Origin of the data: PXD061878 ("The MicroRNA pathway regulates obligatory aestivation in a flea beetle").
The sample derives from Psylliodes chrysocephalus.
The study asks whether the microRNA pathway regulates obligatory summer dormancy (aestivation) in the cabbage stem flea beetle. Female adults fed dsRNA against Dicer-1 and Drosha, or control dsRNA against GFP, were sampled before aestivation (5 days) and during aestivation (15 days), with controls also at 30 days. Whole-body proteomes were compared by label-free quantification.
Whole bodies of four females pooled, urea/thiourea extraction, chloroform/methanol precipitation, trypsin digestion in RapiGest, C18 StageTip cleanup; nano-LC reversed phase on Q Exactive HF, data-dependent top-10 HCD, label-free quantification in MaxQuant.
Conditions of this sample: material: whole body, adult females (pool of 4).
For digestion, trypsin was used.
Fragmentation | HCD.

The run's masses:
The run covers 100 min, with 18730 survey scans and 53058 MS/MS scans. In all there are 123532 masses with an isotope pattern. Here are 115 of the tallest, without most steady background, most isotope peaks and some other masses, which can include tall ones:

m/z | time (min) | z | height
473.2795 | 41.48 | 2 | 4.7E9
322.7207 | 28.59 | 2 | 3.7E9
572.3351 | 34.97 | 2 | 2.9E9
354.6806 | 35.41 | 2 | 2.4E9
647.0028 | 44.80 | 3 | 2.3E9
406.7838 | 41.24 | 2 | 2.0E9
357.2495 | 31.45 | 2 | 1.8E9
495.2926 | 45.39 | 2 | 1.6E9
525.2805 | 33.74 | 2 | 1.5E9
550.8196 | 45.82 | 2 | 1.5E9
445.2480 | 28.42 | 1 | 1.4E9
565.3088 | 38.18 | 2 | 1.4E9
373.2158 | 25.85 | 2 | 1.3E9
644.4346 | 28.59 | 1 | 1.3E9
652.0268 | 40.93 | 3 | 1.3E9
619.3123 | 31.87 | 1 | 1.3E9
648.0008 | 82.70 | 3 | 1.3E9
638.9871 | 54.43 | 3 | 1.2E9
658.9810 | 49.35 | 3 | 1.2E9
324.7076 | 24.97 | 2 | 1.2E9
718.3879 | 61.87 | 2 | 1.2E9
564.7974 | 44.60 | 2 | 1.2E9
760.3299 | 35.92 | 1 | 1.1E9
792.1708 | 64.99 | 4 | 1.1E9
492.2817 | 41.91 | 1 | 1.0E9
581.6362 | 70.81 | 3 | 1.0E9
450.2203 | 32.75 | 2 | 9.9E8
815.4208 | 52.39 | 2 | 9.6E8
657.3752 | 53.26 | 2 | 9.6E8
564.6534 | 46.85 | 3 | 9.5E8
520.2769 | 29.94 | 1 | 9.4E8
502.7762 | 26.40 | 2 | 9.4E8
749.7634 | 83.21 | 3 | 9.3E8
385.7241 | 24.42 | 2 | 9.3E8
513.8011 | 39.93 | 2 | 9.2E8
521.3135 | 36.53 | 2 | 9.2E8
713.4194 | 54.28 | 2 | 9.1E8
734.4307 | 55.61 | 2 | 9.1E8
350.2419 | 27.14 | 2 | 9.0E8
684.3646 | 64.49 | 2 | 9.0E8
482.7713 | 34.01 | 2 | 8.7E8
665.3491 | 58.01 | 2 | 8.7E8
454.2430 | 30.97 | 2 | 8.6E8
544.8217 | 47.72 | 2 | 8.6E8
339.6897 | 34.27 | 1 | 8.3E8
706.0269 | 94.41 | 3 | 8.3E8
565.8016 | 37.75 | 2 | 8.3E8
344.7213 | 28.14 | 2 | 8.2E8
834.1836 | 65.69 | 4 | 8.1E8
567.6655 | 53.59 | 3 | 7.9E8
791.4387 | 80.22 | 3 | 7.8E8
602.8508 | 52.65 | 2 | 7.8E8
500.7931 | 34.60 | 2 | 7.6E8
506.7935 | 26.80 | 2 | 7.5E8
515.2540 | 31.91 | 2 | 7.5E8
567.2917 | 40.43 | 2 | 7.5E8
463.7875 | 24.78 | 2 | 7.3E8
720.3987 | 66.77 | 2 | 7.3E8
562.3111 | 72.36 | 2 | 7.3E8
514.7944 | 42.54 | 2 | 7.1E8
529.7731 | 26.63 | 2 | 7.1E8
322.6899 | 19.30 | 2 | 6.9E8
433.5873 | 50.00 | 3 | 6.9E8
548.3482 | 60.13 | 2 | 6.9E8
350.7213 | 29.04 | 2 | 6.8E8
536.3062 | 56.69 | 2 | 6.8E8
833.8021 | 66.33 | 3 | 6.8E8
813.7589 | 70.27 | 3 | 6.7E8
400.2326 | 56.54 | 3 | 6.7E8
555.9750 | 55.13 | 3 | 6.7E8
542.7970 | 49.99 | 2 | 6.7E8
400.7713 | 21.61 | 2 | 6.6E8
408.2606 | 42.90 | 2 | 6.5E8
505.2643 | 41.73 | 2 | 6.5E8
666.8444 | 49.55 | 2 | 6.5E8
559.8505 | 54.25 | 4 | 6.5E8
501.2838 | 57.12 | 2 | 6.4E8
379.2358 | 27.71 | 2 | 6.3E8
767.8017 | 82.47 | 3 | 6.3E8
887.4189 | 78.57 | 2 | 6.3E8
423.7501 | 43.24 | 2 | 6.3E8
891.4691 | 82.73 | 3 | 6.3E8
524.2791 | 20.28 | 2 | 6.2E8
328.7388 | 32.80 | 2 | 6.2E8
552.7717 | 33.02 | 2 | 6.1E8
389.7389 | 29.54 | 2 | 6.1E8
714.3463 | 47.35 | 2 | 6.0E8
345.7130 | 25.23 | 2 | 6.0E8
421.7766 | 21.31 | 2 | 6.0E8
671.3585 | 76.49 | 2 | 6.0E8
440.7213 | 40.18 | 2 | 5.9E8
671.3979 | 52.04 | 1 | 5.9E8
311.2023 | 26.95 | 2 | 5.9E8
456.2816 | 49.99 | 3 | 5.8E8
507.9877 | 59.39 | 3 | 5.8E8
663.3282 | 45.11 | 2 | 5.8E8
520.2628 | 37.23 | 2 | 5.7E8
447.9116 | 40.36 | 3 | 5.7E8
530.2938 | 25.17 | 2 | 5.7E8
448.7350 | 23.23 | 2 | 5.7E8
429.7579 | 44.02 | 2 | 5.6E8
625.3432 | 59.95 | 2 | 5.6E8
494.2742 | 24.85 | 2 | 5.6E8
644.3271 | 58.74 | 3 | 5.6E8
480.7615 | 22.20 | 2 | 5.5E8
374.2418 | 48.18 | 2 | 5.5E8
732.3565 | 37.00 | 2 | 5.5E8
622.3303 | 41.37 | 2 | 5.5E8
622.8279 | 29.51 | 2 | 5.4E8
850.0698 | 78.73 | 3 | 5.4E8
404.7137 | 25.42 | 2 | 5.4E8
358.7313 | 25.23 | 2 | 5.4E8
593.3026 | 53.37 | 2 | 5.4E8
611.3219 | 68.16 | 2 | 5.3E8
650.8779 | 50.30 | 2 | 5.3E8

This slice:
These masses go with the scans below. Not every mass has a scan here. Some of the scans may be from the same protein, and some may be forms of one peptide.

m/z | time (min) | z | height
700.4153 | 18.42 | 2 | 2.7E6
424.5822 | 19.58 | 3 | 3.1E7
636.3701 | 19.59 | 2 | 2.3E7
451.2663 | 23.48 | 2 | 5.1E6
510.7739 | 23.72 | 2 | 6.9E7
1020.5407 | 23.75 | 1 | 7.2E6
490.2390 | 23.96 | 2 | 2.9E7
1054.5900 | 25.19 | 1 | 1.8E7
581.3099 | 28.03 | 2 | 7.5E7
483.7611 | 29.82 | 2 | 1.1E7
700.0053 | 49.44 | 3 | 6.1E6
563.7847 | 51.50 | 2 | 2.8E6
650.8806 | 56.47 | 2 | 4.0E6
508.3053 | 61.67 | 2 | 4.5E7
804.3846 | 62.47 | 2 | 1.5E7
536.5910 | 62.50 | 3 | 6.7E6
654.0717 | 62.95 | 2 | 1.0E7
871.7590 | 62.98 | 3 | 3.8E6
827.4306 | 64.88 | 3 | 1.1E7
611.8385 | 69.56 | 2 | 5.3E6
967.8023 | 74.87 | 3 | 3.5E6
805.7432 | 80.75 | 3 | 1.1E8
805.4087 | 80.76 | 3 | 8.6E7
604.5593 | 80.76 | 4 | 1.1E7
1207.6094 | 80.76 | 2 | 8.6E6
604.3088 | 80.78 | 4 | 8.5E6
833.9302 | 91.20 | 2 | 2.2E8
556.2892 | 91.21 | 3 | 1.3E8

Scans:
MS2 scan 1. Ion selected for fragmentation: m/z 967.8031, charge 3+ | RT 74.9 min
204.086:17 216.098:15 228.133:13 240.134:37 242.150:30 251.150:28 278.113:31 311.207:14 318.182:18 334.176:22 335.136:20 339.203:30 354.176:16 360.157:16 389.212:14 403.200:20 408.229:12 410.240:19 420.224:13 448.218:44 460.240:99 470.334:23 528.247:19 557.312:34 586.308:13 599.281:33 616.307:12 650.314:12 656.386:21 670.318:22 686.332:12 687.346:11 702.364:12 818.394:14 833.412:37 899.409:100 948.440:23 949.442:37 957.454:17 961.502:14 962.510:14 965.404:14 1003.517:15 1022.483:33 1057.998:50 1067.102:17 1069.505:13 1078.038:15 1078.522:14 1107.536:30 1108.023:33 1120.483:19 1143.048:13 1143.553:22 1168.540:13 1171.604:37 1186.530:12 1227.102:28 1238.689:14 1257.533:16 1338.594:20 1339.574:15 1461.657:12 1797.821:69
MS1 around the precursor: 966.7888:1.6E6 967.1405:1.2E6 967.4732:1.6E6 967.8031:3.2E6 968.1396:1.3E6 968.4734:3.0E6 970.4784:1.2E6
Matched peaks: 460.240 y_4, 1108.023 y_20^2+, 1143.553 y_21^2+ +A, 334.176 b_3 +IGY, 448.218 b_4 +N, 616.307 b_6 +PA, 687.346 b_7 +A, 1107.536 b_21^2+, 528.247 b_5-NH3, 599.281 b_6-NH3, 670.318 b_7-NH3, 420.224 a_4, 240.134 internal PAA, 242.150 internal AAV, 318.182 internal VAF, 335.136 internal GYN, 339.203 internal PAAV, 354.176 internal NPAA, 410.240 internal PAAVA, 557.312 internal PAAVAF
Call: IGYNPAAVAFVPISGWHGDNM[+15.9949]VEPSEK
Probability correct: 40%
Lower-ranked matches: something else (prob. 60%)

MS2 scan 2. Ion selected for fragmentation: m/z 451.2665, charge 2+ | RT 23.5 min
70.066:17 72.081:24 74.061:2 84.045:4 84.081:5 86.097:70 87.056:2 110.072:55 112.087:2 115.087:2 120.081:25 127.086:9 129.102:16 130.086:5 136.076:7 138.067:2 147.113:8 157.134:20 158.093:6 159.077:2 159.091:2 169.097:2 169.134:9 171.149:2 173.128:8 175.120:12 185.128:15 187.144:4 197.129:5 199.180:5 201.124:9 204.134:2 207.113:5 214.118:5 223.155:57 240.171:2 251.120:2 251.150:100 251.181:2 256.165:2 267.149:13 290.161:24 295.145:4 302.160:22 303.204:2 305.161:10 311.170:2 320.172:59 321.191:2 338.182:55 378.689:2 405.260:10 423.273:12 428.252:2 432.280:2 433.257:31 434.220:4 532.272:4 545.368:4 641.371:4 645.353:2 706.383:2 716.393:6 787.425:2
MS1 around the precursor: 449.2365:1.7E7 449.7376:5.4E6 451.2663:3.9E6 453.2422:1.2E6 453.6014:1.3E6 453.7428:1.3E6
Matched peaks: 147.113 y_1 +K, 204.134 y_2 +G, 303.204 y_3 +V, 532.272 y_5 +ND, 645.353 y_6 +L, 716.393 y_7 +A, 787.425 y_8 +A, 185.128 b_2 +LA, 256.165 b_3 +A, 129.102 y_1-H2O, 130.086 y_1-NH3, 157.134 a_2, 72.081 immonium V, 84.081 immonium K-NH3, 86.097 immonium L/I, 87.056 immonium N
Call: LAALNDVGK isolated at M+1
Probability correct: 85%
Lower-ranked matches: something else (prob. 15%)
From: Fibronectin type-III domain-containing protein (PSYICH_LOCUS426, A0A9P0CIR9)

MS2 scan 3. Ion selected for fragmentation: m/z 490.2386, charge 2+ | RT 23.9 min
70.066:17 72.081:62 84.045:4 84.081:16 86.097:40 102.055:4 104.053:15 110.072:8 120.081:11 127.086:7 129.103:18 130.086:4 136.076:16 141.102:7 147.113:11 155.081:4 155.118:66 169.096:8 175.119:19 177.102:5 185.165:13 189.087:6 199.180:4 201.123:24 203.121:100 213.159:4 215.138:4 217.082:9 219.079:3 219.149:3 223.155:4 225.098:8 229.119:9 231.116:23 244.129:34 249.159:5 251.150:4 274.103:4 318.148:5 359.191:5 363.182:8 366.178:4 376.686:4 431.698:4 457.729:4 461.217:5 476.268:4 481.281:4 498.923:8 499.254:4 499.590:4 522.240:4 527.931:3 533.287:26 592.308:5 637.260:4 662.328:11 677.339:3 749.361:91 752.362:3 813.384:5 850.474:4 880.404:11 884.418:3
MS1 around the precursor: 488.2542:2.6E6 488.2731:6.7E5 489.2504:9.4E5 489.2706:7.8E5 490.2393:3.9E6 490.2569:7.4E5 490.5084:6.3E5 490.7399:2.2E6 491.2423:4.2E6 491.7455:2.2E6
Matched peaks: 175.119 y_1 +R, 363.182 y_3 +GM, 476.268 y_4 +L, 533.287 y_5 +G, 662.328 y_6 +E, 749.361 y_7 +S, 880.404 y_8 +M, 231.116 b_2 +VM, 318.148 b_3 +S, 366.178 y_7-H2O^2+, 431.698 y_8-H2O^2+, 203.121 a_2, 189.087 internal SE-CO, 217.082 internal SE, 219.079 internal MS, 274.103 internal SEG, 72.081 immonium V, 84.045 immonium E-H2O, 86.097 immonium L/I, 102.055 immonium E, 104.053 immonium M
Call: VMSEGLGMR
Probability correct: 99%
Lower-ranked matches: none in contention
From: 3-hydroxyacyl-CoA dehydrogenase (PSYICH_LOCUS10169, A0A9P0D389)

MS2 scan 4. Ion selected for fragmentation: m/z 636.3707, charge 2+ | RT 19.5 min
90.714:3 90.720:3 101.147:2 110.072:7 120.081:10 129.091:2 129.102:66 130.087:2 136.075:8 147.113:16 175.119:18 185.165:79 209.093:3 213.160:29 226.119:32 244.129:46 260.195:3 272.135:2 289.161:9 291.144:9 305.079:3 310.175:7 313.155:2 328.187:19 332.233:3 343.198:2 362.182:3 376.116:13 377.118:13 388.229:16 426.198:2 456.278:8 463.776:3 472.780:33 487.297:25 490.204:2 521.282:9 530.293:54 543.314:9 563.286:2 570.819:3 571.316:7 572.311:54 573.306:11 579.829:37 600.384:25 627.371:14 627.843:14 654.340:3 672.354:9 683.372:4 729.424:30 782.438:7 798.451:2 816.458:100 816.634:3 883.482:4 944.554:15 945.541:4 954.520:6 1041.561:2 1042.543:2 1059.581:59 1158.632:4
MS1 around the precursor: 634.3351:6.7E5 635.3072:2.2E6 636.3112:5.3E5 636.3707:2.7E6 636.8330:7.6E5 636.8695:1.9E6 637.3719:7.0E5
Matched peaks: 175.119 y_1 +R, 289.161 y_2 +N, 388.229 y_3 +V, 487.297 y_4 +V, 600.384 y_5 +I, 729.424 y_6 +E, 816.458 y_7 +S, 944.554 y_8 +K, 472.780 y_8^2+, 1059.581 y_9 +D, 530.293 y_9^2+, 579.829 y_10^2+ +V, 213.160 b_2 +IV, 328.187 b_3 +D, 456.278 b_4 +K, 543.314 b_5 +S, 672.354 b_6 +E, 272.135 y_2-NH3, 798.451 y_7-H2O, 463.776 y_8-H2O^2+, 1041.561 y_9-H2O, 1042.543 y_9-NH3, 521.282 y_9-H2O^2+, 570.819 y_10-H2O^2+, 571.316 y_10-NH3^2+, 310.175 b_3-H2O, 654.340 b_6-H2O, 185.165 a_2, 627.371 parent-H2O^2+, 244.129 internal DK, 343.198 internal VDK
Call: IVDKSEIVVNR
Probability correct: 99%
Lower-ranked matches: none in contention
From: Uncharacterized protein (PSYICH_LOCUS3231, A0A9P0CLP0)

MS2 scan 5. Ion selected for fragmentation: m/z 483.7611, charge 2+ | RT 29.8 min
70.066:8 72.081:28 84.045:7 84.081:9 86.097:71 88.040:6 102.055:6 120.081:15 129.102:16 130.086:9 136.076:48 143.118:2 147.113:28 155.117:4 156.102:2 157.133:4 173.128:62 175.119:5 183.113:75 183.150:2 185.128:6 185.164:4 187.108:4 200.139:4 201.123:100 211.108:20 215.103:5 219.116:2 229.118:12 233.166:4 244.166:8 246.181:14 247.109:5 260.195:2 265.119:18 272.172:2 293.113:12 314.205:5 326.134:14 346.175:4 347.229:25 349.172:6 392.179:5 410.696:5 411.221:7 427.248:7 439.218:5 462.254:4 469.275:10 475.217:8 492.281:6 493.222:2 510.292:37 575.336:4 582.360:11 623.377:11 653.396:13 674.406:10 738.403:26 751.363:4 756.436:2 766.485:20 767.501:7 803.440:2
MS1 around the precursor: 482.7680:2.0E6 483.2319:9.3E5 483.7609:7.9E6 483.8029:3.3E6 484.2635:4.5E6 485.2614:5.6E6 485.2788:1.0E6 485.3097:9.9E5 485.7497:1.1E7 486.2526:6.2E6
Matched peaks: 147.113 y_1 +K, 349.172 y_3 +SD, 462.254 y_4 +L, 575.336 y_5 +L, 674.406 y_6 +V, 803.440 y_7 +E, 293.113 b_2 +YE, 392.179 b_3 +V, 129.102 y_1-H2O, 130.086 y_1-NH3, 265.119 a_2, 314.205 internal LLS, 72.081 immonium V, 84.045 immonium E-H2O, 84.081 immonium K-NH3, 86.097 immonium L/I, 88.040 immonium D, 102.055 immonium E, 136.076 immonium Y
Call: YEVLLSDK
Probability correct: 90%
Lower-ranked matches: none in contention
From: Fibronectin type-III domain-containing protein (PSYICH_LOCUS426, A0A9P0CIR9)
Looks chimeric with: EVDLYTVK/2 at m/z 483.76, with 229.118 b_2, 246.181 y_2, 347.229 y_3, 510.292 y_4, 623.377 y_5, 738.403 y_6

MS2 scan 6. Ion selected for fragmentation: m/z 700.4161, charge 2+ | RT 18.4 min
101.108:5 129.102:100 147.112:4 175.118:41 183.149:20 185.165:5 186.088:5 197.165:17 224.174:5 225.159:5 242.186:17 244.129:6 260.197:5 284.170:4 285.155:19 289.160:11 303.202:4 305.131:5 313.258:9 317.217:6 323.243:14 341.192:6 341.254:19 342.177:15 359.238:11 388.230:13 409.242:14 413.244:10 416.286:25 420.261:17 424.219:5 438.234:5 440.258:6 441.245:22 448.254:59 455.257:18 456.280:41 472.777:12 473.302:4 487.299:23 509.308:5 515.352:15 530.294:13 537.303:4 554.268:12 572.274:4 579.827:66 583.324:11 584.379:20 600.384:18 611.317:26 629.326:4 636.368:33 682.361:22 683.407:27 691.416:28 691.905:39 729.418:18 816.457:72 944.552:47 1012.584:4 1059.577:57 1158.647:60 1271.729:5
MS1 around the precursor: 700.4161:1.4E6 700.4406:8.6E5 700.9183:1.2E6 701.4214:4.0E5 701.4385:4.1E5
Against scan 4, this peptide measures about 128.09 Da heavier. Shared peaks include that scan's y_5, y_6, y_7, y_8, y_8^2+, y_9, y_9^2+ and y_10^2+. Moved by the same mass: scan 4's b_2 to 341.254 (b_3 here), b_3 to 456.280 (b_4 here), b_4 to 584.379 (b_5 here).
Matched peaks: 175.118 y_1 +R, 289.160 y_2 +N, 388.230 y_3 +V, 487.299 y_4 +V, 600.384 y_5 +I, 729.418 y_6 +E, 816.457 y_7 +S, 944.552 y_8 +K, 472.777 y_8^2+, 1059.577 y_9 +D, 530.294 y_9^2+, 1158.647 y_10 +V, 579.827 y_10^2+, 1271.729 y_11 +I, 636.368 y_11^2+, 242.186 b_2 +KI, 341.254 b_3 +V, 456.280 b_4 +D, 584.379 b_5 +K, 224.174 b_2-H2O, 225.159 b_2-NH3, 323.243 b_3-H2O, 101.108 a_1, 313.258 a_3, 691.416 parent-H2O^2+, 691.905 parent-NH3^2+, 244.129 internal DK
Call: KIVDKSEIVVNR
Probability correct: 99%
Lower-ranked matches: none in contention
From: Uncharacterized protein (PSYICH_LOCUS3231, A0A9P0CLP0)

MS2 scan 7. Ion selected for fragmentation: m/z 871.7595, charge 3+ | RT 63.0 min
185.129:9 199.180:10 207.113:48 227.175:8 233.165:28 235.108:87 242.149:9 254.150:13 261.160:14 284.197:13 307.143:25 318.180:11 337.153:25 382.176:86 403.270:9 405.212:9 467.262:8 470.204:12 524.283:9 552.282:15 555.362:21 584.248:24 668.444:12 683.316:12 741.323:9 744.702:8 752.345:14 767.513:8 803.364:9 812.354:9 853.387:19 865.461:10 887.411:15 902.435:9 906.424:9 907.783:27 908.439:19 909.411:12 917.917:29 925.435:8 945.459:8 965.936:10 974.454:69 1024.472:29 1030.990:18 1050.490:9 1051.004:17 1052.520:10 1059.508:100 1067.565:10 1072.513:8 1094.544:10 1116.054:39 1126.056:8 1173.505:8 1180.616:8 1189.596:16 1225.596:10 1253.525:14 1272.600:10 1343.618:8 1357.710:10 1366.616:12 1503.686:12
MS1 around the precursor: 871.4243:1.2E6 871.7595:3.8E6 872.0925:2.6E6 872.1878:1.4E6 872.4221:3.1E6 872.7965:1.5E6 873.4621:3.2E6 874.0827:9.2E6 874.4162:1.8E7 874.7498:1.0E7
Matched peaks: 307.143 y_2 +C[+57.0215]K, 470.204 y_3 +Y, 584.248 y_4 +N, 683.316 y_5 +V, 887.411 y_7 +GF, 1024.472 y_8 +H, 1253.525 y_10 +ND, 1366.616 y_11 +L, 1503.686 y_12 +H, 752.345 y_12^2+, 853.387 y_14^2+ +TT, 917.917 y_15^2+ +E, 974.454 y_16^2+ +L, 1030.990 y_17^2+ +I, 1059.508 y_18^2+ +G, 1116.054 y_19^2+ +L, 1189.596 y_20^2+ +F, 235.108 b_2 +YA, 382.176 b_3 +F, 552.282 b_5 +LG, 909.411 y_15-NH3^2+, 965.936 y_16-NH3^2+, 1050.490 y_18-H2O^2+, 1051.004 y_18-NH3^2+, 207.113 a_2, 524.283 a_5, 199.180 internal IL-CO, 227.175 internal IL, 233.165 internal FL-CO, 261.160 internal FL, 284.197 internal LGI, 318.180 internal FLG
Call: YAFLGILETTHLNDHGFVNYC[+57.0215]K isolated at M+1
Probability correct: 99%
Lower-ranked matches: none in contention
From: 3-hydroxyacyl-CoA dehydrogenase (PSYICH_LOCUS10169, A0A9P0D389)

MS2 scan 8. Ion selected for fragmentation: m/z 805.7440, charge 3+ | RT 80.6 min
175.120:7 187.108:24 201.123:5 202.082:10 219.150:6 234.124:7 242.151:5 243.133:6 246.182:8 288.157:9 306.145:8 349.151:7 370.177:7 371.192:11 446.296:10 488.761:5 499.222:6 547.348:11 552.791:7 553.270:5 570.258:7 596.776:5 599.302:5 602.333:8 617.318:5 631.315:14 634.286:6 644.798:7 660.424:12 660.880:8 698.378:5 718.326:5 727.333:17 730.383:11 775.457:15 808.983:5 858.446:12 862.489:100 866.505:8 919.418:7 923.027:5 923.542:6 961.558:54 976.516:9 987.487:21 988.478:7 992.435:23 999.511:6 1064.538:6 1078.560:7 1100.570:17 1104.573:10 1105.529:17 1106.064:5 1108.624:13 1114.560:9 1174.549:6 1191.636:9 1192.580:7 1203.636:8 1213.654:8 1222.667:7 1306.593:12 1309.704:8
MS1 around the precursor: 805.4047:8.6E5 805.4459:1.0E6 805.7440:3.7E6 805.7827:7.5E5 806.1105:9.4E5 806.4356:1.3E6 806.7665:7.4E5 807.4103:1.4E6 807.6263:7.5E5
Matched peaks: 246.182 y_2 +VK, 446.296 y_4 +SL, 547.348 y_5 +T, 660.424 y_6 +L, 775.457 y_7 +D, 862.489 y_8 +S, 961.558 y_9 +V, 1108.624 y_10 +F, 1222.667 y_11 +N, 1309.704 y_12 +S, 1114.560 y_20^2+, 187.108 b_2 +SV, 288.157 b_3 +T, 992.435 b_9, 1105.529 b_10 +I, 553.270 b_10^2+, 596.776 b_11^2+ +S, 1306.593 b_12 +N, 727.333 b_13^2+ +F, 371.192 b_4-H2O, 1174.549 b_11-H2O, 644.798 b_12-H2O^2+, 718.326 b_13-H2O^2+, 201.123 internal VT, 202.082 internal SN, 243.133 internal EI, 349.151 internal SNF
Call: SVTTC[+57.0215]AKDEISNFVSDLTSLVK isolated at M+1
Probability correct: 99%
Lower-ranked matches: none in contention
From: Uncharacterized protein (PSYICH_LOCUS3231, A0A9P0CLP0)

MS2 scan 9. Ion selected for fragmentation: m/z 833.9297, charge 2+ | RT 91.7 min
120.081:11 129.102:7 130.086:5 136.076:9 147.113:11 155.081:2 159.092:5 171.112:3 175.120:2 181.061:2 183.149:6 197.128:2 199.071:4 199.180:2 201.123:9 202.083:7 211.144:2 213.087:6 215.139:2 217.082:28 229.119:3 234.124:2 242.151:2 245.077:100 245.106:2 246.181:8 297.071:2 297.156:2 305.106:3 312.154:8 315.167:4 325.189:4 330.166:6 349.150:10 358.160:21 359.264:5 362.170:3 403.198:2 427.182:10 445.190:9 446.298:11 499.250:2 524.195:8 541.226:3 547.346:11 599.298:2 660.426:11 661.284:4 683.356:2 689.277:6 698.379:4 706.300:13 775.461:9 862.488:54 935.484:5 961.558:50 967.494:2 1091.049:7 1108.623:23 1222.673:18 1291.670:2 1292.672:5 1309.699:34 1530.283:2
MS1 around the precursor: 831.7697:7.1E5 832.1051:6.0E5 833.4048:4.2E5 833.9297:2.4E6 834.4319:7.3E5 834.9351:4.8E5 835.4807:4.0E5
Matched peaks: 147.113 y_1 +K, 246.181 y_2 +V, 359.264 y_3 +L, 446.298 y_4 +S, 547.346 y_5 +T, 660.426 y_6 +L, 775.461 y_7 +D, 862.488 y_8 +S, 961.558 y_9 +V, 1108.623 y_10 +F, 1222.673 y_11 +N, 1309.699 y_12 +S, 245.077 b_2 +DE, 358.160 b_3 +I, 445.190 b_4 +S, 706.300 b_6 +NF, 129.102 y_1-H2O, 130.086 y_1-NH3, 1292.672 y_12-NH3, 427.182 b_4-H2O, 541.226 b_5-H2O, 689.277 b_6-NH3, 217.082 a_2, 330.166 a_3, 197.128 internal LT-H2O, 201.123 internal IS, 202.083 internal SN, 215.139 internal LT, 229.119 internal DL, 297.156 internal ISN-H2O, 315.167 internal ISN, 349.150 internal SNF, 120.081 immonium F
Call: DEISNFVSDLTSLVK
Probability correct: 99%
Lower-ranked matches: none in contention
From: Uncharacterized protein (PSYICH_LOCUS3231, A0A9P0CLP0)

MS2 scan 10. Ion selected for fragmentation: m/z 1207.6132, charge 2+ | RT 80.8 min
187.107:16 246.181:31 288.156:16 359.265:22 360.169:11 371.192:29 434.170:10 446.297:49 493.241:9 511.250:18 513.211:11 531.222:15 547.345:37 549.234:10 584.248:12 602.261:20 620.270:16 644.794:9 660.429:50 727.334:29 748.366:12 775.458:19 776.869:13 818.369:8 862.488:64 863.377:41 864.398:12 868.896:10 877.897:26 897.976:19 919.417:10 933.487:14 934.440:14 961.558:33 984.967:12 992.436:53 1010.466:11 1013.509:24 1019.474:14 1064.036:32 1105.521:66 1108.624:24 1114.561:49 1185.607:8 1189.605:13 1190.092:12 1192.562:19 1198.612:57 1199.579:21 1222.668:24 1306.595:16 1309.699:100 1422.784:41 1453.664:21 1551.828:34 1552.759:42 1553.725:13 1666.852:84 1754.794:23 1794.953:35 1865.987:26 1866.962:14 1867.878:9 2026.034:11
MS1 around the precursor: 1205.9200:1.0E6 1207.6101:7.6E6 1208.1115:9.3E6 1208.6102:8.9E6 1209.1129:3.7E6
Against scan 9, this peptide measures about 747.37 Da heavier. The peaks in common include that scan's y_5, y_6, y_7, y_8, y_9, y_10, y_11 and y_12. Shifted by that mass: that scan's b_2 to 992.436 (b_9 here), b_3 to 1105.521 (b_10 here), b_4 to 1192.562 (b_11 here), b_6 to 1453.664 (b_13 here).
Matched peaks: 246.181 y_2 +VK, 359.265 y_3 +L, 446.297 y_4 +S, 547.345 y_5 +T, 660.429 y_6 +L, 775.458 y_7 +D, 862.488 y_8 +S, 961.558 y_9 +V, 1108.624 y_10 +F, 1222.668 y_11 +N, 1309.699 y_12 +S, 1422.784 y_13 +I, 1551.828 y_14 +E, 1666.852 y_15 +D, 1794.953 y_16 +K, 897.976 y_16^2+, 1865.987 y_17 +A, 2026.034 y_18 +C[+57.0215], 1013.509 y_18^2+, 1064.036 y_19^2+ +T, 1114.561 y_20^2+ +T, 187.107 b_2 +SV, 288.156 b_3 +T, 549.234 b_5 +TC[+57.0215], 620.270 b_6 +A, 748.366 b_7 +K, 992.436 b_9 +DE, 1105.521 b_10 +I, 1192.562 b_11 +S, 1306.595 b_12 +N, 1453.664 b_13 +F, 727.334 b_13^2+, 776.869 b_14^2+ +V, 1754.794 b_16 +SD, 877.897 b_16^2+, 1867.878 b_17 +L, 934.440 b_17^2+, 984.967 b_18^2+ +T, 371.192 b_4-H2O, 531.222 b_5-H2O, 602.261 b_6-H2O, 644.794 b_12-H2O^2+, 868.896 b_16-H2O^2+, 1019.474 b_19-H2O^2+, 1198.612 parent-H2O^2+, 360.169 internal C[+57.0215]AK, 434.170 internal TTC[+57.0215]A
Call: SVTTC[+57.0215]AKDEISNFVSDLTSLVK
Probability correct: 99%
Lower-ranked matches: none in contention
From: Uncharacterized protein (PSYICH_LOCUS3231, A0A9P0CLP0)

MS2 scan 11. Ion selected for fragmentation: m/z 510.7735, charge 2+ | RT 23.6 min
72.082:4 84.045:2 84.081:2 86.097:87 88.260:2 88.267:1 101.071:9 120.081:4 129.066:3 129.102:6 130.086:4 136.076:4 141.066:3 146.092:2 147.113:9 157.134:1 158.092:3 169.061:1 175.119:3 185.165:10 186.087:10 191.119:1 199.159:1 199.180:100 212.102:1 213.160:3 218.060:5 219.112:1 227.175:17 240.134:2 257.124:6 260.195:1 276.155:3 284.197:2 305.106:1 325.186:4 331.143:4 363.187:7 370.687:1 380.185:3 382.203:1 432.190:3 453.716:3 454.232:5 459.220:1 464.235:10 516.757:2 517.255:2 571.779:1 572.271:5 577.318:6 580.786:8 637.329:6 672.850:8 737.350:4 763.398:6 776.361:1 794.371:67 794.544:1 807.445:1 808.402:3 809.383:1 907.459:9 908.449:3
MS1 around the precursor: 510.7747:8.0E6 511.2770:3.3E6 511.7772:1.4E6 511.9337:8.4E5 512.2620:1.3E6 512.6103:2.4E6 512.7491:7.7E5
Matched peaks: 147.113 y_1 +K, 276.155 y_2 +E, 363.187 y_3 +S, 464.235 y_4 +T, 577.318 y_5 +I, 737.350 y_6 +C[+57.0215], 794.371 y_7 +G, 907.459 y_8 +I, 454.232 y_8^2+, 227.175 b_2 +LI, 284.197 b_3 +G, 129.102 y_1-H2O, 130.086 y_1-NH3, 776.361 y_7-H2O, 199.180 a_2, 218.060 internal GC[+57.0215], 331.143 internal IGC[+57.0215], 432.190 internal GC[+57.0215]IT, 84.045 immonium E-H2O, 84.081 immonium K-NH3, 86.097 immonium L/I
Call: LIGC[+57.0215]ITSEK
Probability correct: 99%
Lower-ranked matches: none in contention
From: Uncharacterized protein (PSYICH_LOCUS3231, A0A9P0CLP0)

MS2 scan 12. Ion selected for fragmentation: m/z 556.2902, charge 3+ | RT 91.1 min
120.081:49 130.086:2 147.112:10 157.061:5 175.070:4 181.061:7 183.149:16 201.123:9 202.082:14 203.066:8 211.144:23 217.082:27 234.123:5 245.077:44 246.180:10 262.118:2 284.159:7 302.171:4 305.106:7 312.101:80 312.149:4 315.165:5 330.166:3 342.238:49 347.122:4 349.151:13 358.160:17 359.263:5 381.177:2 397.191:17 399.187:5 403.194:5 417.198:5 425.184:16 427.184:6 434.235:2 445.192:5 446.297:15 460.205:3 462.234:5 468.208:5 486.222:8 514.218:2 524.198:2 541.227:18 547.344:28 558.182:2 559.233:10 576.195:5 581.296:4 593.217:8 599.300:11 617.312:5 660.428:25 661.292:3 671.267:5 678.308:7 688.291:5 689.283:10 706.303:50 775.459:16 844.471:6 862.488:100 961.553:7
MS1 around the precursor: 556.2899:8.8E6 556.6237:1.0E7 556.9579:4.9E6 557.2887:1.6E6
Same neutral mass as scan 9, in a different charge state. Shared peaks include that scan's y_2, y_3, y_4, y_5, y_6, y_7, y_8 and y_9.
Matched peaks: 147.112 y_1 +K, 246.180 y_2 +V, 359.263 y_3 +L, 446.297 y_4 +S, 547.344 y_5 +T, 660.428 y_6 +L, 775.459 y_7 +D, 862.488 y_8 +S, 961.553 y_9 +V, 245.077 b_2 +DE, 358.160 b_3 +I, 445.192 b_4 +S, 559.233 b_5 +N, 706.303 b_6 +F, 130.086 y_1-NH3, 342.238 y_3-NH3, 844.471 y_8-H2O, 427.184 b_4-H2O, 541.227 b_5-H2O, 688.291 b_6-H2O, 689.283 b_6-NH3, 217.082 a_2, 330.166 a_3, 417.198 a_4, 678.308 a_6, 175.070 internal SD-CO, 201.123 internal IS, 202.082 internal SN, 203.066 internal SD, 234.123 internal NF-CO, 262.118 internal NF, 284.159 internal LTS-H2O, 302.171 internal LTS, 315.165 internal ISN, 349.151 internal SNF, 462.234 internal ISNF, 120.081 immonium F
Call: DEISNFVSDLTSLVK
Probability correct: 99%
Lower-ranked matches: none in contention
From: Uncharacterized protein (PSYICH_LOCUS3231, A0A9P0CLP0)

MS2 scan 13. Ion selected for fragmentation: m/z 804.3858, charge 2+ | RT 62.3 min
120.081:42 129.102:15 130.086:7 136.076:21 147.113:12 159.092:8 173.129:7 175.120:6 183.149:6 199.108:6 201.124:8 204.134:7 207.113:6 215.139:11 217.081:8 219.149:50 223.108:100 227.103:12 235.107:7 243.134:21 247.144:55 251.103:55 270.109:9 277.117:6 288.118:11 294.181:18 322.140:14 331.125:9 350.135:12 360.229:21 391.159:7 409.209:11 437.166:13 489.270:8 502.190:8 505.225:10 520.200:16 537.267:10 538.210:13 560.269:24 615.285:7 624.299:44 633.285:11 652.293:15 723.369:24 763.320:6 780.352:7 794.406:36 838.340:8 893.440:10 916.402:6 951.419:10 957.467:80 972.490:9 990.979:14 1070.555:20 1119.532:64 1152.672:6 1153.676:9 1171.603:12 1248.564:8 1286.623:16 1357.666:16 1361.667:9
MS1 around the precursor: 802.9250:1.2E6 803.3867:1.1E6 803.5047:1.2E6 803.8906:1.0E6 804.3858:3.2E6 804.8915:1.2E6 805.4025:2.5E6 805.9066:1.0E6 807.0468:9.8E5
Matched peaks: 147.113 y_1 +K, 294.181 y_2 +F, 409.209 y_3 +D, 537.267 y_4 +Q, 624.299 y_5 +S, 723.369 y_6 +V, 794.406 y_7 +A, 957.467 y_8 +Y, 1070.555 y_9 +I, 1171.603 y_10 +T, 1286.623 y_11 +D, 1357.666 y_12 +A, 251.103 b_2 +SY, 322.140 b_3 +A, 437.166 b_4 +D, 538.210 b_5 +T, 129.102 y_1-H2O, 130.086 y_1-NH3, 520.200 b_5-H2O, 633.285 b_6-H2O, 223.108 a_2, 207.113 internal YA-CO, 215.139 internal TI, 217.081 internal DT, 235.107 internal YA, 270.109 internal ADT-H2O, 288.118 internal ADT, 331.125 internal SQD, 350.135 internal YAD, 391.159 internal QDF, 120.081 immonium F, 136.076 immonium Y
Call: SYADTIYAVSQDFK
Probability correct: 99%
Lower-ranked matches: none in contention
From: 3-hydroxyacyl-CoA dehydrogenase (PSYICH_LOCUS10169, A0A9P0D389)

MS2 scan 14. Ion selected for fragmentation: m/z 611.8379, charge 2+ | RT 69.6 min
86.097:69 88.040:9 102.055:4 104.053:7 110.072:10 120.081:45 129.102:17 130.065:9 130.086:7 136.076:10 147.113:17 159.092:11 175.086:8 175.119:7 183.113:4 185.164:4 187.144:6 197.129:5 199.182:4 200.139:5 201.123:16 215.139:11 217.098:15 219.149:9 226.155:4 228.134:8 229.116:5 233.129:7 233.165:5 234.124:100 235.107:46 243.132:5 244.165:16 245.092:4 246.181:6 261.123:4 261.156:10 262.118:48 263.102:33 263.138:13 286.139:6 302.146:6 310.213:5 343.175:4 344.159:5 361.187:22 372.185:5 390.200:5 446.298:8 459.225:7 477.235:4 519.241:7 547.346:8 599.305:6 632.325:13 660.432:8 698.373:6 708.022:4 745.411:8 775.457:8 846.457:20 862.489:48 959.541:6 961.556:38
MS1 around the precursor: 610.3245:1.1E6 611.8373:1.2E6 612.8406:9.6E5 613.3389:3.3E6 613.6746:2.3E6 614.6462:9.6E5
Against scan 9, the neutral mass is about 444.18 Da lighter. Shared peaks include scan 9's y_1, y_2, y_4, y_5, y_6, y_7, y_8 and y_9. Moved by the same mass: scan 9's b_6 to 262.118 (b_2 here).
Matched peaks: 147.113 y_1 +K, 246.181 y_2 +V, 446.298 y_4 +SL, 547.346 y_5 +T, 660.432 y_6 +L, 775.457 y_7 +D, 862.489 y_8 +S, 961.556 y_9 +V, 262.118 b_2 +NF, 361.187 b_3 +V, 129.102 y_1-H2O, 130.086 y_1-NH3, 245.092 b_2-NH3, 343.175 b_3-H2O, 344.159 b_3-NH3, 234.124 a_2, 183.113 internal SL-H2O, 187.144 internal LT-CO, 197.129 internal LT-H2O, 201.123 internal SL, 215.139 internal LT, 86.097 immonium L/I, 88.040 immonium D, 120.081 immonium F
Call: NFVSDLTSLVK
Probability correct: 99%
Lower-ranked matches: none in contention
From: Uncharacterized protein (PSYICH_LOCUS3231, A0A9P0CLP0)

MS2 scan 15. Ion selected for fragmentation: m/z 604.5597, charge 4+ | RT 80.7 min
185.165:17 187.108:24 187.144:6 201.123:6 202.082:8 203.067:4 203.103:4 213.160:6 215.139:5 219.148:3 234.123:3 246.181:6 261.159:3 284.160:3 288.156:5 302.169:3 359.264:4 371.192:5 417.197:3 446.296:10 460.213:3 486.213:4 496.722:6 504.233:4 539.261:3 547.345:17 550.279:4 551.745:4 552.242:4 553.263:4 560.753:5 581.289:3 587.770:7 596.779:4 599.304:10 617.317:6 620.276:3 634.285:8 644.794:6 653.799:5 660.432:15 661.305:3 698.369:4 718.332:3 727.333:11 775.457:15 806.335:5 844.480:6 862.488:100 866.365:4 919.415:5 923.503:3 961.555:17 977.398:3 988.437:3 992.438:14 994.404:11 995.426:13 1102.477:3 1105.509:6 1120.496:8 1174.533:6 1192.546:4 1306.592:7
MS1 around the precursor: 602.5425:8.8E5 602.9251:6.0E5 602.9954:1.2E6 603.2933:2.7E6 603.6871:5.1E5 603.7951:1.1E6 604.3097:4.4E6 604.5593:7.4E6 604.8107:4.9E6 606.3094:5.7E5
Matched peaks: 246.181 y_2 +VK, 359.264 y_3 +L, 446.296 y_4 +S, 547.345 y_5 +T, 660.432 y_6 +L, 775.457 y_7 +D, 862.488 y_8 +S, 961.555 y_9 +V, 187.108 b_2 +SV, 288.156 b_3 +T, 620.276 b_6 +TC[+57.0215]A, 992.438 b_9 +KDE, 496.722 b_9^2+, 1105.509 b_10 +I, 553.263 b_10^2+, 1192.546 b_11 +S, 596.779 b_11^2+, 1306.592 b_12 +N, 653.799 b_12^2+, 727.333 b_13^2+ +F, 215.139 y_4-NH3^2+, 844.480 y_8-H2O, 371.192 b_4-H2O, 1174.533 b_11-H2O, 587.770 b_11-H2O^2+, 644.794 b_12-H2O^2+, 718.332 b_13-H2O^2+, 185.165 internal LV-CO, 201.123 internal VT, 202.082 internal SN, 203.067 internal SD, 203.103 internal TT, 213.160 internal LV, 284.160 internal VTT-H2O, 302.169 internal VTT, 417.197 internal SDLT
Call: SVTTC[+57.0215]AKDEISNFVSDLTSLVK isolated at M+1
Probability correct: 99%
Lower-ranked matches: none in contention
From: Uncharacterized protein (PSYICH_LOCUS3231, A0A9P0CLP0)

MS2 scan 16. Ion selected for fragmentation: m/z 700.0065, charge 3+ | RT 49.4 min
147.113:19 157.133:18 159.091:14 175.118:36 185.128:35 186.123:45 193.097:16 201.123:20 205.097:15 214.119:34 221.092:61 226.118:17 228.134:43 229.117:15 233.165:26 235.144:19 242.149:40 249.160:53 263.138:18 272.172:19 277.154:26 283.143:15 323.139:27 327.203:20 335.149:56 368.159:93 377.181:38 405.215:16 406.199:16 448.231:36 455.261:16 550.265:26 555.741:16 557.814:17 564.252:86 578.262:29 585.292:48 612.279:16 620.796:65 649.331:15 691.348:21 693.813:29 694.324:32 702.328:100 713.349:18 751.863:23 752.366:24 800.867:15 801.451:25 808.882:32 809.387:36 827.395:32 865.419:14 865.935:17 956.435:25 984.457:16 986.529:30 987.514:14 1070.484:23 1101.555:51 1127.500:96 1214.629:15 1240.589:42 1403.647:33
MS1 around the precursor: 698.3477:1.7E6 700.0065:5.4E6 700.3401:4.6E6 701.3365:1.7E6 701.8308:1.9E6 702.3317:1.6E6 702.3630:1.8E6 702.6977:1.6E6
Matched peaks: 175.118 y_1 +R, 335.149 y_2 +C[+57.0215], 448.231 y_3 +I, 585.292 y_4 +H, 713.349 y_5 +Q, 827.395 y_6 +N, 956.435 y_7 +E, 1070.484 y_8 +N, 1127.500 y_9 +G, 564.252 y_9^2+, 1240.589 y_10 +L, 620.796 y_10^2+, 1403.647 y_11 +Y, 702.328 y_11^2+, 751.863 y_12^2+ +V, 808.882 y_13^2+ +N, 865.419 y_14^2+ +L, 221.092 b_2 +YG, 368.159 b_3 +F, 555.741 y_9-NH3^2+, 612.279 y_10-NH3^2+, 693.813 y_11-NH3^2+, 578.262 b_5-NH3, 193.097 a_2, 186.123 internal NV-CO, 205.097 internal GF, 214.119 internal NV, 228.134 internal LN, 235.144 internal VY-CO, 249.160 internal YL-CO, 263.138 internal VY, 277.154 internal YL, 327.203 internal LNV, 377.181 internal NVY, 752.366 y_12^2+ iso1, 809.387 y_13^2+ iso1
Call: YGFLNVYLGNENQHIC[+57.0215]R isolated at M+1
Probability correct: 99%
Lower-ranked matches: none in contention
From: Fibronectin type-III domain-containing protein (PSYICH_LOCUS426, A0A9P0CIR9)

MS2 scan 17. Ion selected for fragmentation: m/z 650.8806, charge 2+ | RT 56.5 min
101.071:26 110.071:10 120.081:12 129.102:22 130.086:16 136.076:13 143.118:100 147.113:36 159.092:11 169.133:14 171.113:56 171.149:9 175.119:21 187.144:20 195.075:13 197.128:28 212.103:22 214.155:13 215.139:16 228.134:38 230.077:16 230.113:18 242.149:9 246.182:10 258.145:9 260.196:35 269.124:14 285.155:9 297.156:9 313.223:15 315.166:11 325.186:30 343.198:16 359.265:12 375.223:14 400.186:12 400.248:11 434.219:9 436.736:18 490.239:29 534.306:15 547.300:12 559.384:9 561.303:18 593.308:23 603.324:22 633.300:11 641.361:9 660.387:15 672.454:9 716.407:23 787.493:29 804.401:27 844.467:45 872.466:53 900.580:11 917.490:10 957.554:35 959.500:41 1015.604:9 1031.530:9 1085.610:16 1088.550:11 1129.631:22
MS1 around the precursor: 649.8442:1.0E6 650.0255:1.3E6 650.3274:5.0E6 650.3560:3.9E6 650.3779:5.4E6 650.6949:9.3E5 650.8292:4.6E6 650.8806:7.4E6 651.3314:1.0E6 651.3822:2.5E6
Matched peaks: 147.113 y_1 +K, 246.182 y_2 +V, 359.265 y_3 +I, 559.384 y_5 +TV, 672.454 y_6 +I, 787.493 y_7 +D, 900.580 y_8 +I, 1015.604 y_9 +D, 1129.631 y_10 +N, 171.113 b_2 +AV, 285.155 b_3 +N, 400.186 b_4 +D, 129.102 y_1-H2O, 130.086 y_1-NH3, 143.118 a_2
Call: AVNDIDITVIVK isolated at M+1
Probability correct: 99%
Lower-ranked matches: none in contention
From: Uncharacterized protein (PSYICH_LOCUS3231, A0A9P0CLP0)

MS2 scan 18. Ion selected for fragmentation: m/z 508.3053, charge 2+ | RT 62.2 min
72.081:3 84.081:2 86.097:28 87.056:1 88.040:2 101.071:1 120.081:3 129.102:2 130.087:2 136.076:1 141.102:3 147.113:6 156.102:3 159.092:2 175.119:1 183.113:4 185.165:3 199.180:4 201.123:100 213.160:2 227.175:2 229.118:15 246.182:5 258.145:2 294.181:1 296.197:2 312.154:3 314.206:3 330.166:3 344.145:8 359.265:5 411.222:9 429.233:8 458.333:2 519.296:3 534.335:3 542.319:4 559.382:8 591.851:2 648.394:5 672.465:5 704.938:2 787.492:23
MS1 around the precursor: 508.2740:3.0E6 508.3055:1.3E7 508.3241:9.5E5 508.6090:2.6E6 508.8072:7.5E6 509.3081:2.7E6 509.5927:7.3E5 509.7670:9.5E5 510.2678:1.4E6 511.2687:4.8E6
Matched peaks: 147.113 y_1 +K, 246.182 y_2 +V, 359.265 y_3 +I, 458.333 y_4 +V, 559.382 y_5 +T, 672.465 y_6 +I, 787.492 y_7 +D, 229.118 b_2 +DI, 344.145 b_3 +D, 129.102 y_1-H2O, 130.087 y_1-NH3, 88.040 a_1, 201.123 a_2, 185.165 internal VI-CO, 213.160 internal VI, 296.197 internal ITV-H2O, 312.154 internal DIT-H2O, 314.206 internal ITV, 330.166 internal DIT, 429.233 internal DITV, 72.081 immonium V, 84.081 immonium K-NH3, 86.097 immonium L/I
Call: DIDITVIVK
Probability correct: 99%
Lower-ranked matches: none in contention
From: Uncharacterized protein (PSYICH_LOCUS3231, A0A9P0CLP0)

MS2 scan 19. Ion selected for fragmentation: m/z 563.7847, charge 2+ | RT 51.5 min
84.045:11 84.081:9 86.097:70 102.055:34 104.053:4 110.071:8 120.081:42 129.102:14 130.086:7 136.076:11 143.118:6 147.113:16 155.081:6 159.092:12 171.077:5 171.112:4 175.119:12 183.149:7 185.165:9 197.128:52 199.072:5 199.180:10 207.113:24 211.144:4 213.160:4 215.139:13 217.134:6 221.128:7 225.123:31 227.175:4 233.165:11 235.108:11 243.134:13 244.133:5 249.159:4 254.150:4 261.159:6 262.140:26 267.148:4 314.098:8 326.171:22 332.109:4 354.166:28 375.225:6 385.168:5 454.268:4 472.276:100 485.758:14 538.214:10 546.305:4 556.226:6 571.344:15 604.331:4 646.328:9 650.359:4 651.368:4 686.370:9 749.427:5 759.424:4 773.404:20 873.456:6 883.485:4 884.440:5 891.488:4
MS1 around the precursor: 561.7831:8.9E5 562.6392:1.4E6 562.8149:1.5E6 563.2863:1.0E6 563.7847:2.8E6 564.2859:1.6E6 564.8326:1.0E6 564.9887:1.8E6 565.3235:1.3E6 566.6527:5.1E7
Matched peaks: 147.113 y_1 +K, 262.140 y_2 +D, 375.225 y_3 +L, 472.276 y_4 +P, 571.344 y_5 +V, 686.370 y_6 +D, 773.404 y_7 +S, 225.123 b_2 +[-17.0265]-QL, 354.166 b_3 +E, 556.226 b_5 +SD, 129.102 y_1-H2O, 130.086 y_1-NH3, 454.268 y_4-H2O, 884.440 y_8-H2O, 207.113 b_2-H2O, 538.214 b_5-H2O, 84.045 a_1, 197.128 a_2, 326.171 a_3, 183.149 internal PL-CO, 211.144 internal PL, 215.139 internal LE-CO, 243.134 internal LE, 314.098 internal ESD-H2O, 332.109 internal ESD, 84.081 immonium K-NH3, 86.097 immonium L/I, 102.055 immonium E
Call: [-17.0265]-QLESDVPLDK
Probability correct: 99%
Lower-ranked matches: none in contention
From: 3-hydroxyacyl-CoA dehydrogenase (PSYICH_LOCUS10169, A0A9P0D389)

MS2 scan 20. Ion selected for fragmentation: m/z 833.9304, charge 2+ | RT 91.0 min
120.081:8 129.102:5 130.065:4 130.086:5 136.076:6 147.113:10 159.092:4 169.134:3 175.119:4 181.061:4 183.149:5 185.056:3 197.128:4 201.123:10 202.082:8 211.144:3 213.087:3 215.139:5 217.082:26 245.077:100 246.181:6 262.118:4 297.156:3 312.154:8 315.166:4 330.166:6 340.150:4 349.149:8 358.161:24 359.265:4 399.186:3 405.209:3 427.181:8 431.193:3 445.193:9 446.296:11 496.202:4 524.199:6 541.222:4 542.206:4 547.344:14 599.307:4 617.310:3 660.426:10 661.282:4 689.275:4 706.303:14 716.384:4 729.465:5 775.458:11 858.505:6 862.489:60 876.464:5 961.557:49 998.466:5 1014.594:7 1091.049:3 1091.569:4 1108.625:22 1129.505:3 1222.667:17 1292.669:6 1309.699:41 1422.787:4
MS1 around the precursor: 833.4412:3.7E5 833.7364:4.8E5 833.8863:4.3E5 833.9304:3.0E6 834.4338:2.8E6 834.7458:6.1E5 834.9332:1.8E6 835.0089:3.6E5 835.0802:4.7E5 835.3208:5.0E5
Same precursor as scan 9. Shared peaks include that scan's y_5, y_6, y_7, y_8, y_9, y_10, y_11 and y_12.
Matched peaks: 147.113 y_1 +K, 246.181 y_2 +V, 359.265 y_3 +L, 446.296 y_4 +S, 547.344 y_5 +T, 660.426 y_6 +L, 775.458 y_7 +D, 862.489 y_8 +S, 961.557 y_9 +V, 1108.625 y_10 +F, 1222.667 y_11 +N, 1309.699 y_12 +S, 1422.787 y_13 +I, 245.077 b_2 +DE, 358.161 b_3 +I, 445.193 b_4 +S, 706.303 b_6 +NF, 129.102 y_1-H2O, 130.086 y_1-NH3, 1292.669 y_12-NH3, 340.150 b_3-H2O, 427.181 b_4-H2O, 541.222 b_5-H2O, 542.206 b_5-NH3, 689.275 b_6-NH3, 217.082 a_2, 330.166 a_3, 197.128 internal LT-H2O, 201.123 internal IS, 202.082 internal SN, 215.139 internal LT, 262.118 internal NF, 297.156 internal ISN-H2O, 315.166 internal ISN, 349.149 internal SNF, 120.081 immonium F
Call: DEISNFVSDLTSLVK
Probability correct: 99%
Lower-ranked matches: none in contention
From: Uncharacterized protein (PSYICH_LOCUS3231, A0A9P0CLP0)

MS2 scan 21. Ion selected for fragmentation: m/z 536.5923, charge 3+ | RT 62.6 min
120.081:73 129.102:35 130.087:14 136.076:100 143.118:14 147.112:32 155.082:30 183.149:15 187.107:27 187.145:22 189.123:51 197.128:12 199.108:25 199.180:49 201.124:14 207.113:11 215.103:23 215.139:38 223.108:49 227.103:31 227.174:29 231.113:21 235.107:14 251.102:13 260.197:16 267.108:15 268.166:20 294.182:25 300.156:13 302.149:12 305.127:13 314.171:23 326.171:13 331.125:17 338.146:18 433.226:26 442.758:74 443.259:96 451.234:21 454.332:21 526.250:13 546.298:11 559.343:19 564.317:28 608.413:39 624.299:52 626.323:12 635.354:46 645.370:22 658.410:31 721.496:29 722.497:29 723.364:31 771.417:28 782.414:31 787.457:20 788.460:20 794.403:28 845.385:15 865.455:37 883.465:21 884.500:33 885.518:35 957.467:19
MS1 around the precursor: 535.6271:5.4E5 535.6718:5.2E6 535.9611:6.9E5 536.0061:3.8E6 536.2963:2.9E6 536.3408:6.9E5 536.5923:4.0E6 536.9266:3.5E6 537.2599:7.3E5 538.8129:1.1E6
Same neutral mass as scan 13, in a different charge state and at about the same time. The peaks in common include scan 13's b_2, y_1, y_2, y_5, y_6, y_7 and y_8.
Matched peaks: 147.112 y_1 +K, 294.182 y_2 +F, 624.299 y_5 +SQD, 723.364 y_6 +V, 794.403 y_7 +A, 957.467 y_8 +Y, 251.102 b_2 +SY, 129.102 y_1-H2O, 130.087 y_1-NH3, 223.108 a_2, 331.125 internal SQD, 120.081 immonium F, 136.076 immonium Y
Call: SYADTIYAVSQDFK
Probability correct: 99%
Lower-ranked matches: none in contention
From: 3-hydroxyacyl-CoA dehydrogenase (PSYICH_LOCUS10169, A0A9P0D389)
Looks chimeric with: KLLVPGLPEVAEVIK/3 at m/z 535.67, with 260.197 y_2, 559.343 y_5, 608.413 b_6, 658.410 y_6, 721.496 b_7, 787.457 y_7

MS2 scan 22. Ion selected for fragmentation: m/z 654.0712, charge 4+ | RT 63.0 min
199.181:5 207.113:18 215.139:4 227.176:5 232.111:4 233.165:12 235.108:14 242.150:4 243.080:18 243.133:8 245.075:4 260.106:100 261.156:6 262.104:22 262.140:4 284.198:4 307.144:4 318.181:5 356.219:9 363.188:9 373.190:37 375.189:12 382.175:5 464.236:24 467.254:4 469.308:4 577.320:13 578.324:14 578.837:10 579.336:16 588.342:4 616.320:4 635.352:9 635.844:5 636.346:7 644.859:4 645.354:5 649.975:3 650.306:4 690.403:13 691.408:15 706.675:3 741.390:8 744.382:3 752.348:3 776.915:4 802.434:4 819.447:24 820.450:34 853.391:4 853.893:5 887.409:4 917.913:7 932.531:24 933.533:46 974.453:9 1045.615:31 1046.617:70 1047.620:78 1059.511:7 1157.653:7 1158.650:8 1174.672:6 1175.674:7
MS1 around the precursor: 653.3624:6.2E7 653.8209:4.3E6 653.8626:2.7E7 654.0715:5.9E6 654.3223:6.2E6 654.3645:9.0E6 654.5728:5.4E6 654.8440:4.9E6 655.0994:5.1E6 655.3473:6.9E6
Matched peaks: 307.144 y_2 +C[+57.0215]K, 887.409 y_7, 752.348 y_12^2+, 853.391 y_14^2+ +TT, 917.913 y_15^2+ +E, 974.453 y_16^2+ +L, 649.975 y_16^3+, 1059.511 y_18^2+ +GI, 706.675 y_18^3+, 235.108 b_2 +YA, 382.175 b_3 +F, 207.113 a_2, 650.306 y_16^3+ iso1, 853.893 y_14^2+ iso1
Call: YAFLGILETTHLNDHGFVNYC[+57.0215]K isolated at M+1
Probability correct: 90%
Lower-ranked matches: none in contention
From: 3-hydroxyacyl-CoA dehydrogenase (PSYICH_LOCUS10169, A0A9P0D389)

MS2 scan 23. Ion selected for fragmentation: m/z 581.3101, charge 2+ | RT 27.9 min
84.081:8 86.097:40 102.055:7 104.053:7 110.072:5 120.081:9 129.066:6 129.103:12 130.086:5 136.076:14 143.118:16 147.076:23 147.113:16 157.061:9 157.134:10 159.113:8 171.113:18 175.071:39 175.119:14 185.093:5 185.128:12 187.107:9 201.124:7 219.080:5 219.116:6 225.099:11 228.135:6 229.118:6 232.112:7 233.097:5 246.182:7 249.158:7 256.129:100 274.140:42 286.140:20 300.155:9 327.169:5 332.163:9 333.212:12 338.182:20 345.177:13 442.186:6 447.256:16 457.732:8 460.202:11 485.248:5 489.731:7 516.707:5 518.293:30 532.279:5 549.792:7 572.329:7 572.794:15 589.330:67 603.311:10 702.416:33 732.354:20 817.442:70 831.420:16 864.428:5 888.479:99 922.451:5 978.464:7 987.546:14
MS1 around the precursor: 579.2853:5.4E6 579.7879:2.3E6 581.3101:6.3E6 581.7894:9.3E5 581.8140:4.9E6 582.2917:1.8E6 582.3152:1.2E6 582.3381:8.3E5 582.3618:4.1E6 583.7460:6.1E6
Matched peaks: 147.113 y_1 +K, 246.182 y_2 +V, 333.212 y_3 +S, 447.256 y_4 +N, 518.293 y_5 +A, 589.330 y_6 +A, 702.416 y_7 +I, 817.442 y_8 +D, 888.479 y_9 +A, 987.546 y_10 +V, 175.071 b_2 +SS, 274.140 b_3 +V, 345.177 b_4 +A, 460.202 b_5 +D, 129.103 y_1-H2O, 130.086 y_1-NH3, 157.061 b_2-H2O, 256.129 b_3-H2O, 327.169 b_4-H2O, 147.076 a_2, 572.794 parent-NH3^2+, 143.118 internal VA-CO, 159.113 internal SV-CO, 171.113 internal VA, 187.107 internal SV, 201.124 internal DI-CO, 229.118 internal DI, 286.140 internal VAD, 300.155 internal ADI, 84.081 immonium K-NH3, 86.097 immonium L/I
Call: SSVADIAANSVK
Probability correct: 99%
Lower-ranked matches: none in contention
From: Uncharacterized protein (PSYICH_LOCUS3231, A0A9P0CLP0)
Looks chimeric with: LAM[+15.9949]VEADLER/2 at m/z 581.79, with 175.119 y_1, 185.128 b_2, 332.163 b_3, 603.311 y_5, 732.354 y_6, 831.420 y_7

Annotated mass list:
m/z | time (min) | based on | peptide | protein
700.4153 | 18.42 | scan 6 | KIVDKSEIVVNR | Uncharacterized protein (A0A9P0CLP0)
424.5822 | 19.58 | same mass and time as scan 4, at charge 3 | IVDKSEIVVNR | Uncharacterized protein (A0A9P0CLP0)
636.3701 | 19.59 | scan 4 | IVDKSEIVVNR | Uncharacterized protein (A0A9P0CLP0)
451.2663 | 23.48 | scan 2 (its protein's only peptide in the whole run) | LAALNDVGK isolated at M+1 | Fibronectin type-III domain-containing protein (A0A9P0CIR9) (rests on one peptide)
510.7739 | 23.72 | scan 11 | LIGC[+57.0215]ITSEK | Uncharacterized protein (A0A9P0CLP0)
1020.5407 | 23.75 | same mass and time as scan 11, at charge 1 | LIGC[+57.0215]ITSEK | Uncharacterized protein (A0A9P0CLP0)
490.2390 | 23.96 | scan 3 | VMSEGLGMR | 3-hydroxyacyl-CoA dehydrogenase (A0A9P0D389)
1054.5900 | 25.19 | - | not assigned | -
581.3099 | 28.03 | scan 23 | SSVADIAANSVK | Uncharacterized protein (A0A9P0CLP0)
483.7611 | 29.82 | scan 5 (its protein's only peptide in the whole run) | YEVLLSDK | Fibronectin type-III domain-containing protein (A0A9P0CIR9) (rests on one peptide)
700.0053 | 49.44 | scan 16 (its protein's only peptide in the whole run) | YGFLNVYLGNENQHIC[+57.0215]R isolated at M+1 | Fibronectin type-III domain-containing protein (A0A9P0CIR9) (rests on one peptide)
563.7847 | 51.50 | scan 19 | [-17.0265]-QLESDVPLDK | 3-hydroxyacyl-CoA dehydrogenase (A0A9P0D389)
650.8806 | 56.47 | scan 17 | AVNDIDITVIVK isolated at M+1 | Uncharacterized protein (A0A9P0CLP0)
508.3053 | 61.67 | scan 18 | DIDITVIVK | Uncharacterized protein (A0A9P0CLP0)
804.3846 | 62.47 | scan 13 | SYADTIYAVSQDFK | 3-hydroxyacyl-CoA dehydrogenase (A0A9P0D389)
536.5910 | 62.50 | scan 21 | SYADTIYAVSQDFK | 3-hydroxyacyl-CoA dehydrogenase (A0A9P0D389)
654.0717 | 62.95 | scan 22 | YAFLGILETTHLNDHGFVNYC[+57.0215]K isolated at M+1 | 3-hydroxyacyl-CoA dehydrogenase (A0A9P0D389)
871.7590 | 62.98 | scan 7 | YAFLGILETTHLNDHGFVNYC[+57.0215]K isolated at M+1 | 3-hydroxyacyl-CoA dehydrogenase (A0A9P0D389)
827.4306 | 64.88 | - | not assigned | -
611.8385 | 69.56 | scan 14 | NFVSDLTSLVK | Uncharacterized protein (A0A9P0CLP0)
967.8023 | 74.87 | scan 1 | IGYNPAAVAFVPISGWHGDNM[+15.9949]VEPSEK (only a guess) | -
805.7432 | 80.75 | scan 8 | SVTTC[+57.0215]AKDEISNFVSDLTSLVK isolated at M+1 | Uncharacterized protein (A0A9P0CLP0)
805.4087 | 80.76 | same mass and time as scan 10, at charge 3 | SVTTC[+57.0215]AKDEISNFVSDLTSLVK | Uncharacterized protein (A0A9P0CLP0)
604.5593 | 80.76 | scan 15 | SVTTC[+57.0215]AKDEISNFVSDLTSLVK isolated at M+1 | Uncharacterized protein (A0A9P0CLP0)
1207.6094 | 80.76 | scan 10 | SVTTC[+57.0215]AKDEISNFVSDLTSLVK | Uncharacterized protein (A0A9P0CLP0)
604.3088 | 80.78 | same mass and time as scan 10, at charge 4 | SVTTC[+57.0215]AKDEISNFVSDLTSLVK | Uncharacterized protein (A0A9P0CLP0)
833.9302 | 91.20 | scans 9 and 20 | DEISNFVSDLTSLVK | Uncharacterized protein (A0A9P0CLP0)
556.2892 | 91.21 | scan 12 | DEISNFVSDLTSLVK | Uncharacterized protein (A0A9P0CLP0)

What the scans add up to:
- Scans 2, 5 and 16: 3 peptides of Fibronectin type-III domain-containing protein (PSYICH_LOCUS426, A0A9P0CIR9). These scans cover residues 372-379, 506-514 and 570-586 of its 1254 residues.
- Scans 3, 7, 13, 19, 21 and 22: 4 peptides of 3-hydroxyacyl-CoA dehydrogenase (PSYICH_LOCUS10169, A0A9P0D389). These scans cover residues 220-264 and 280-289 of its 315 residues.
- Scans 4, 6, 8, 9, 10, 11, 12, 14, 15, 17, 18, 20 and 23: 9 peptides of Uncharacterized protein (PSYICH_LOCUS3231, A0A9P0CLP0). These scans cover residues 24-35, 39-50 and 106-148 of its 242 residues.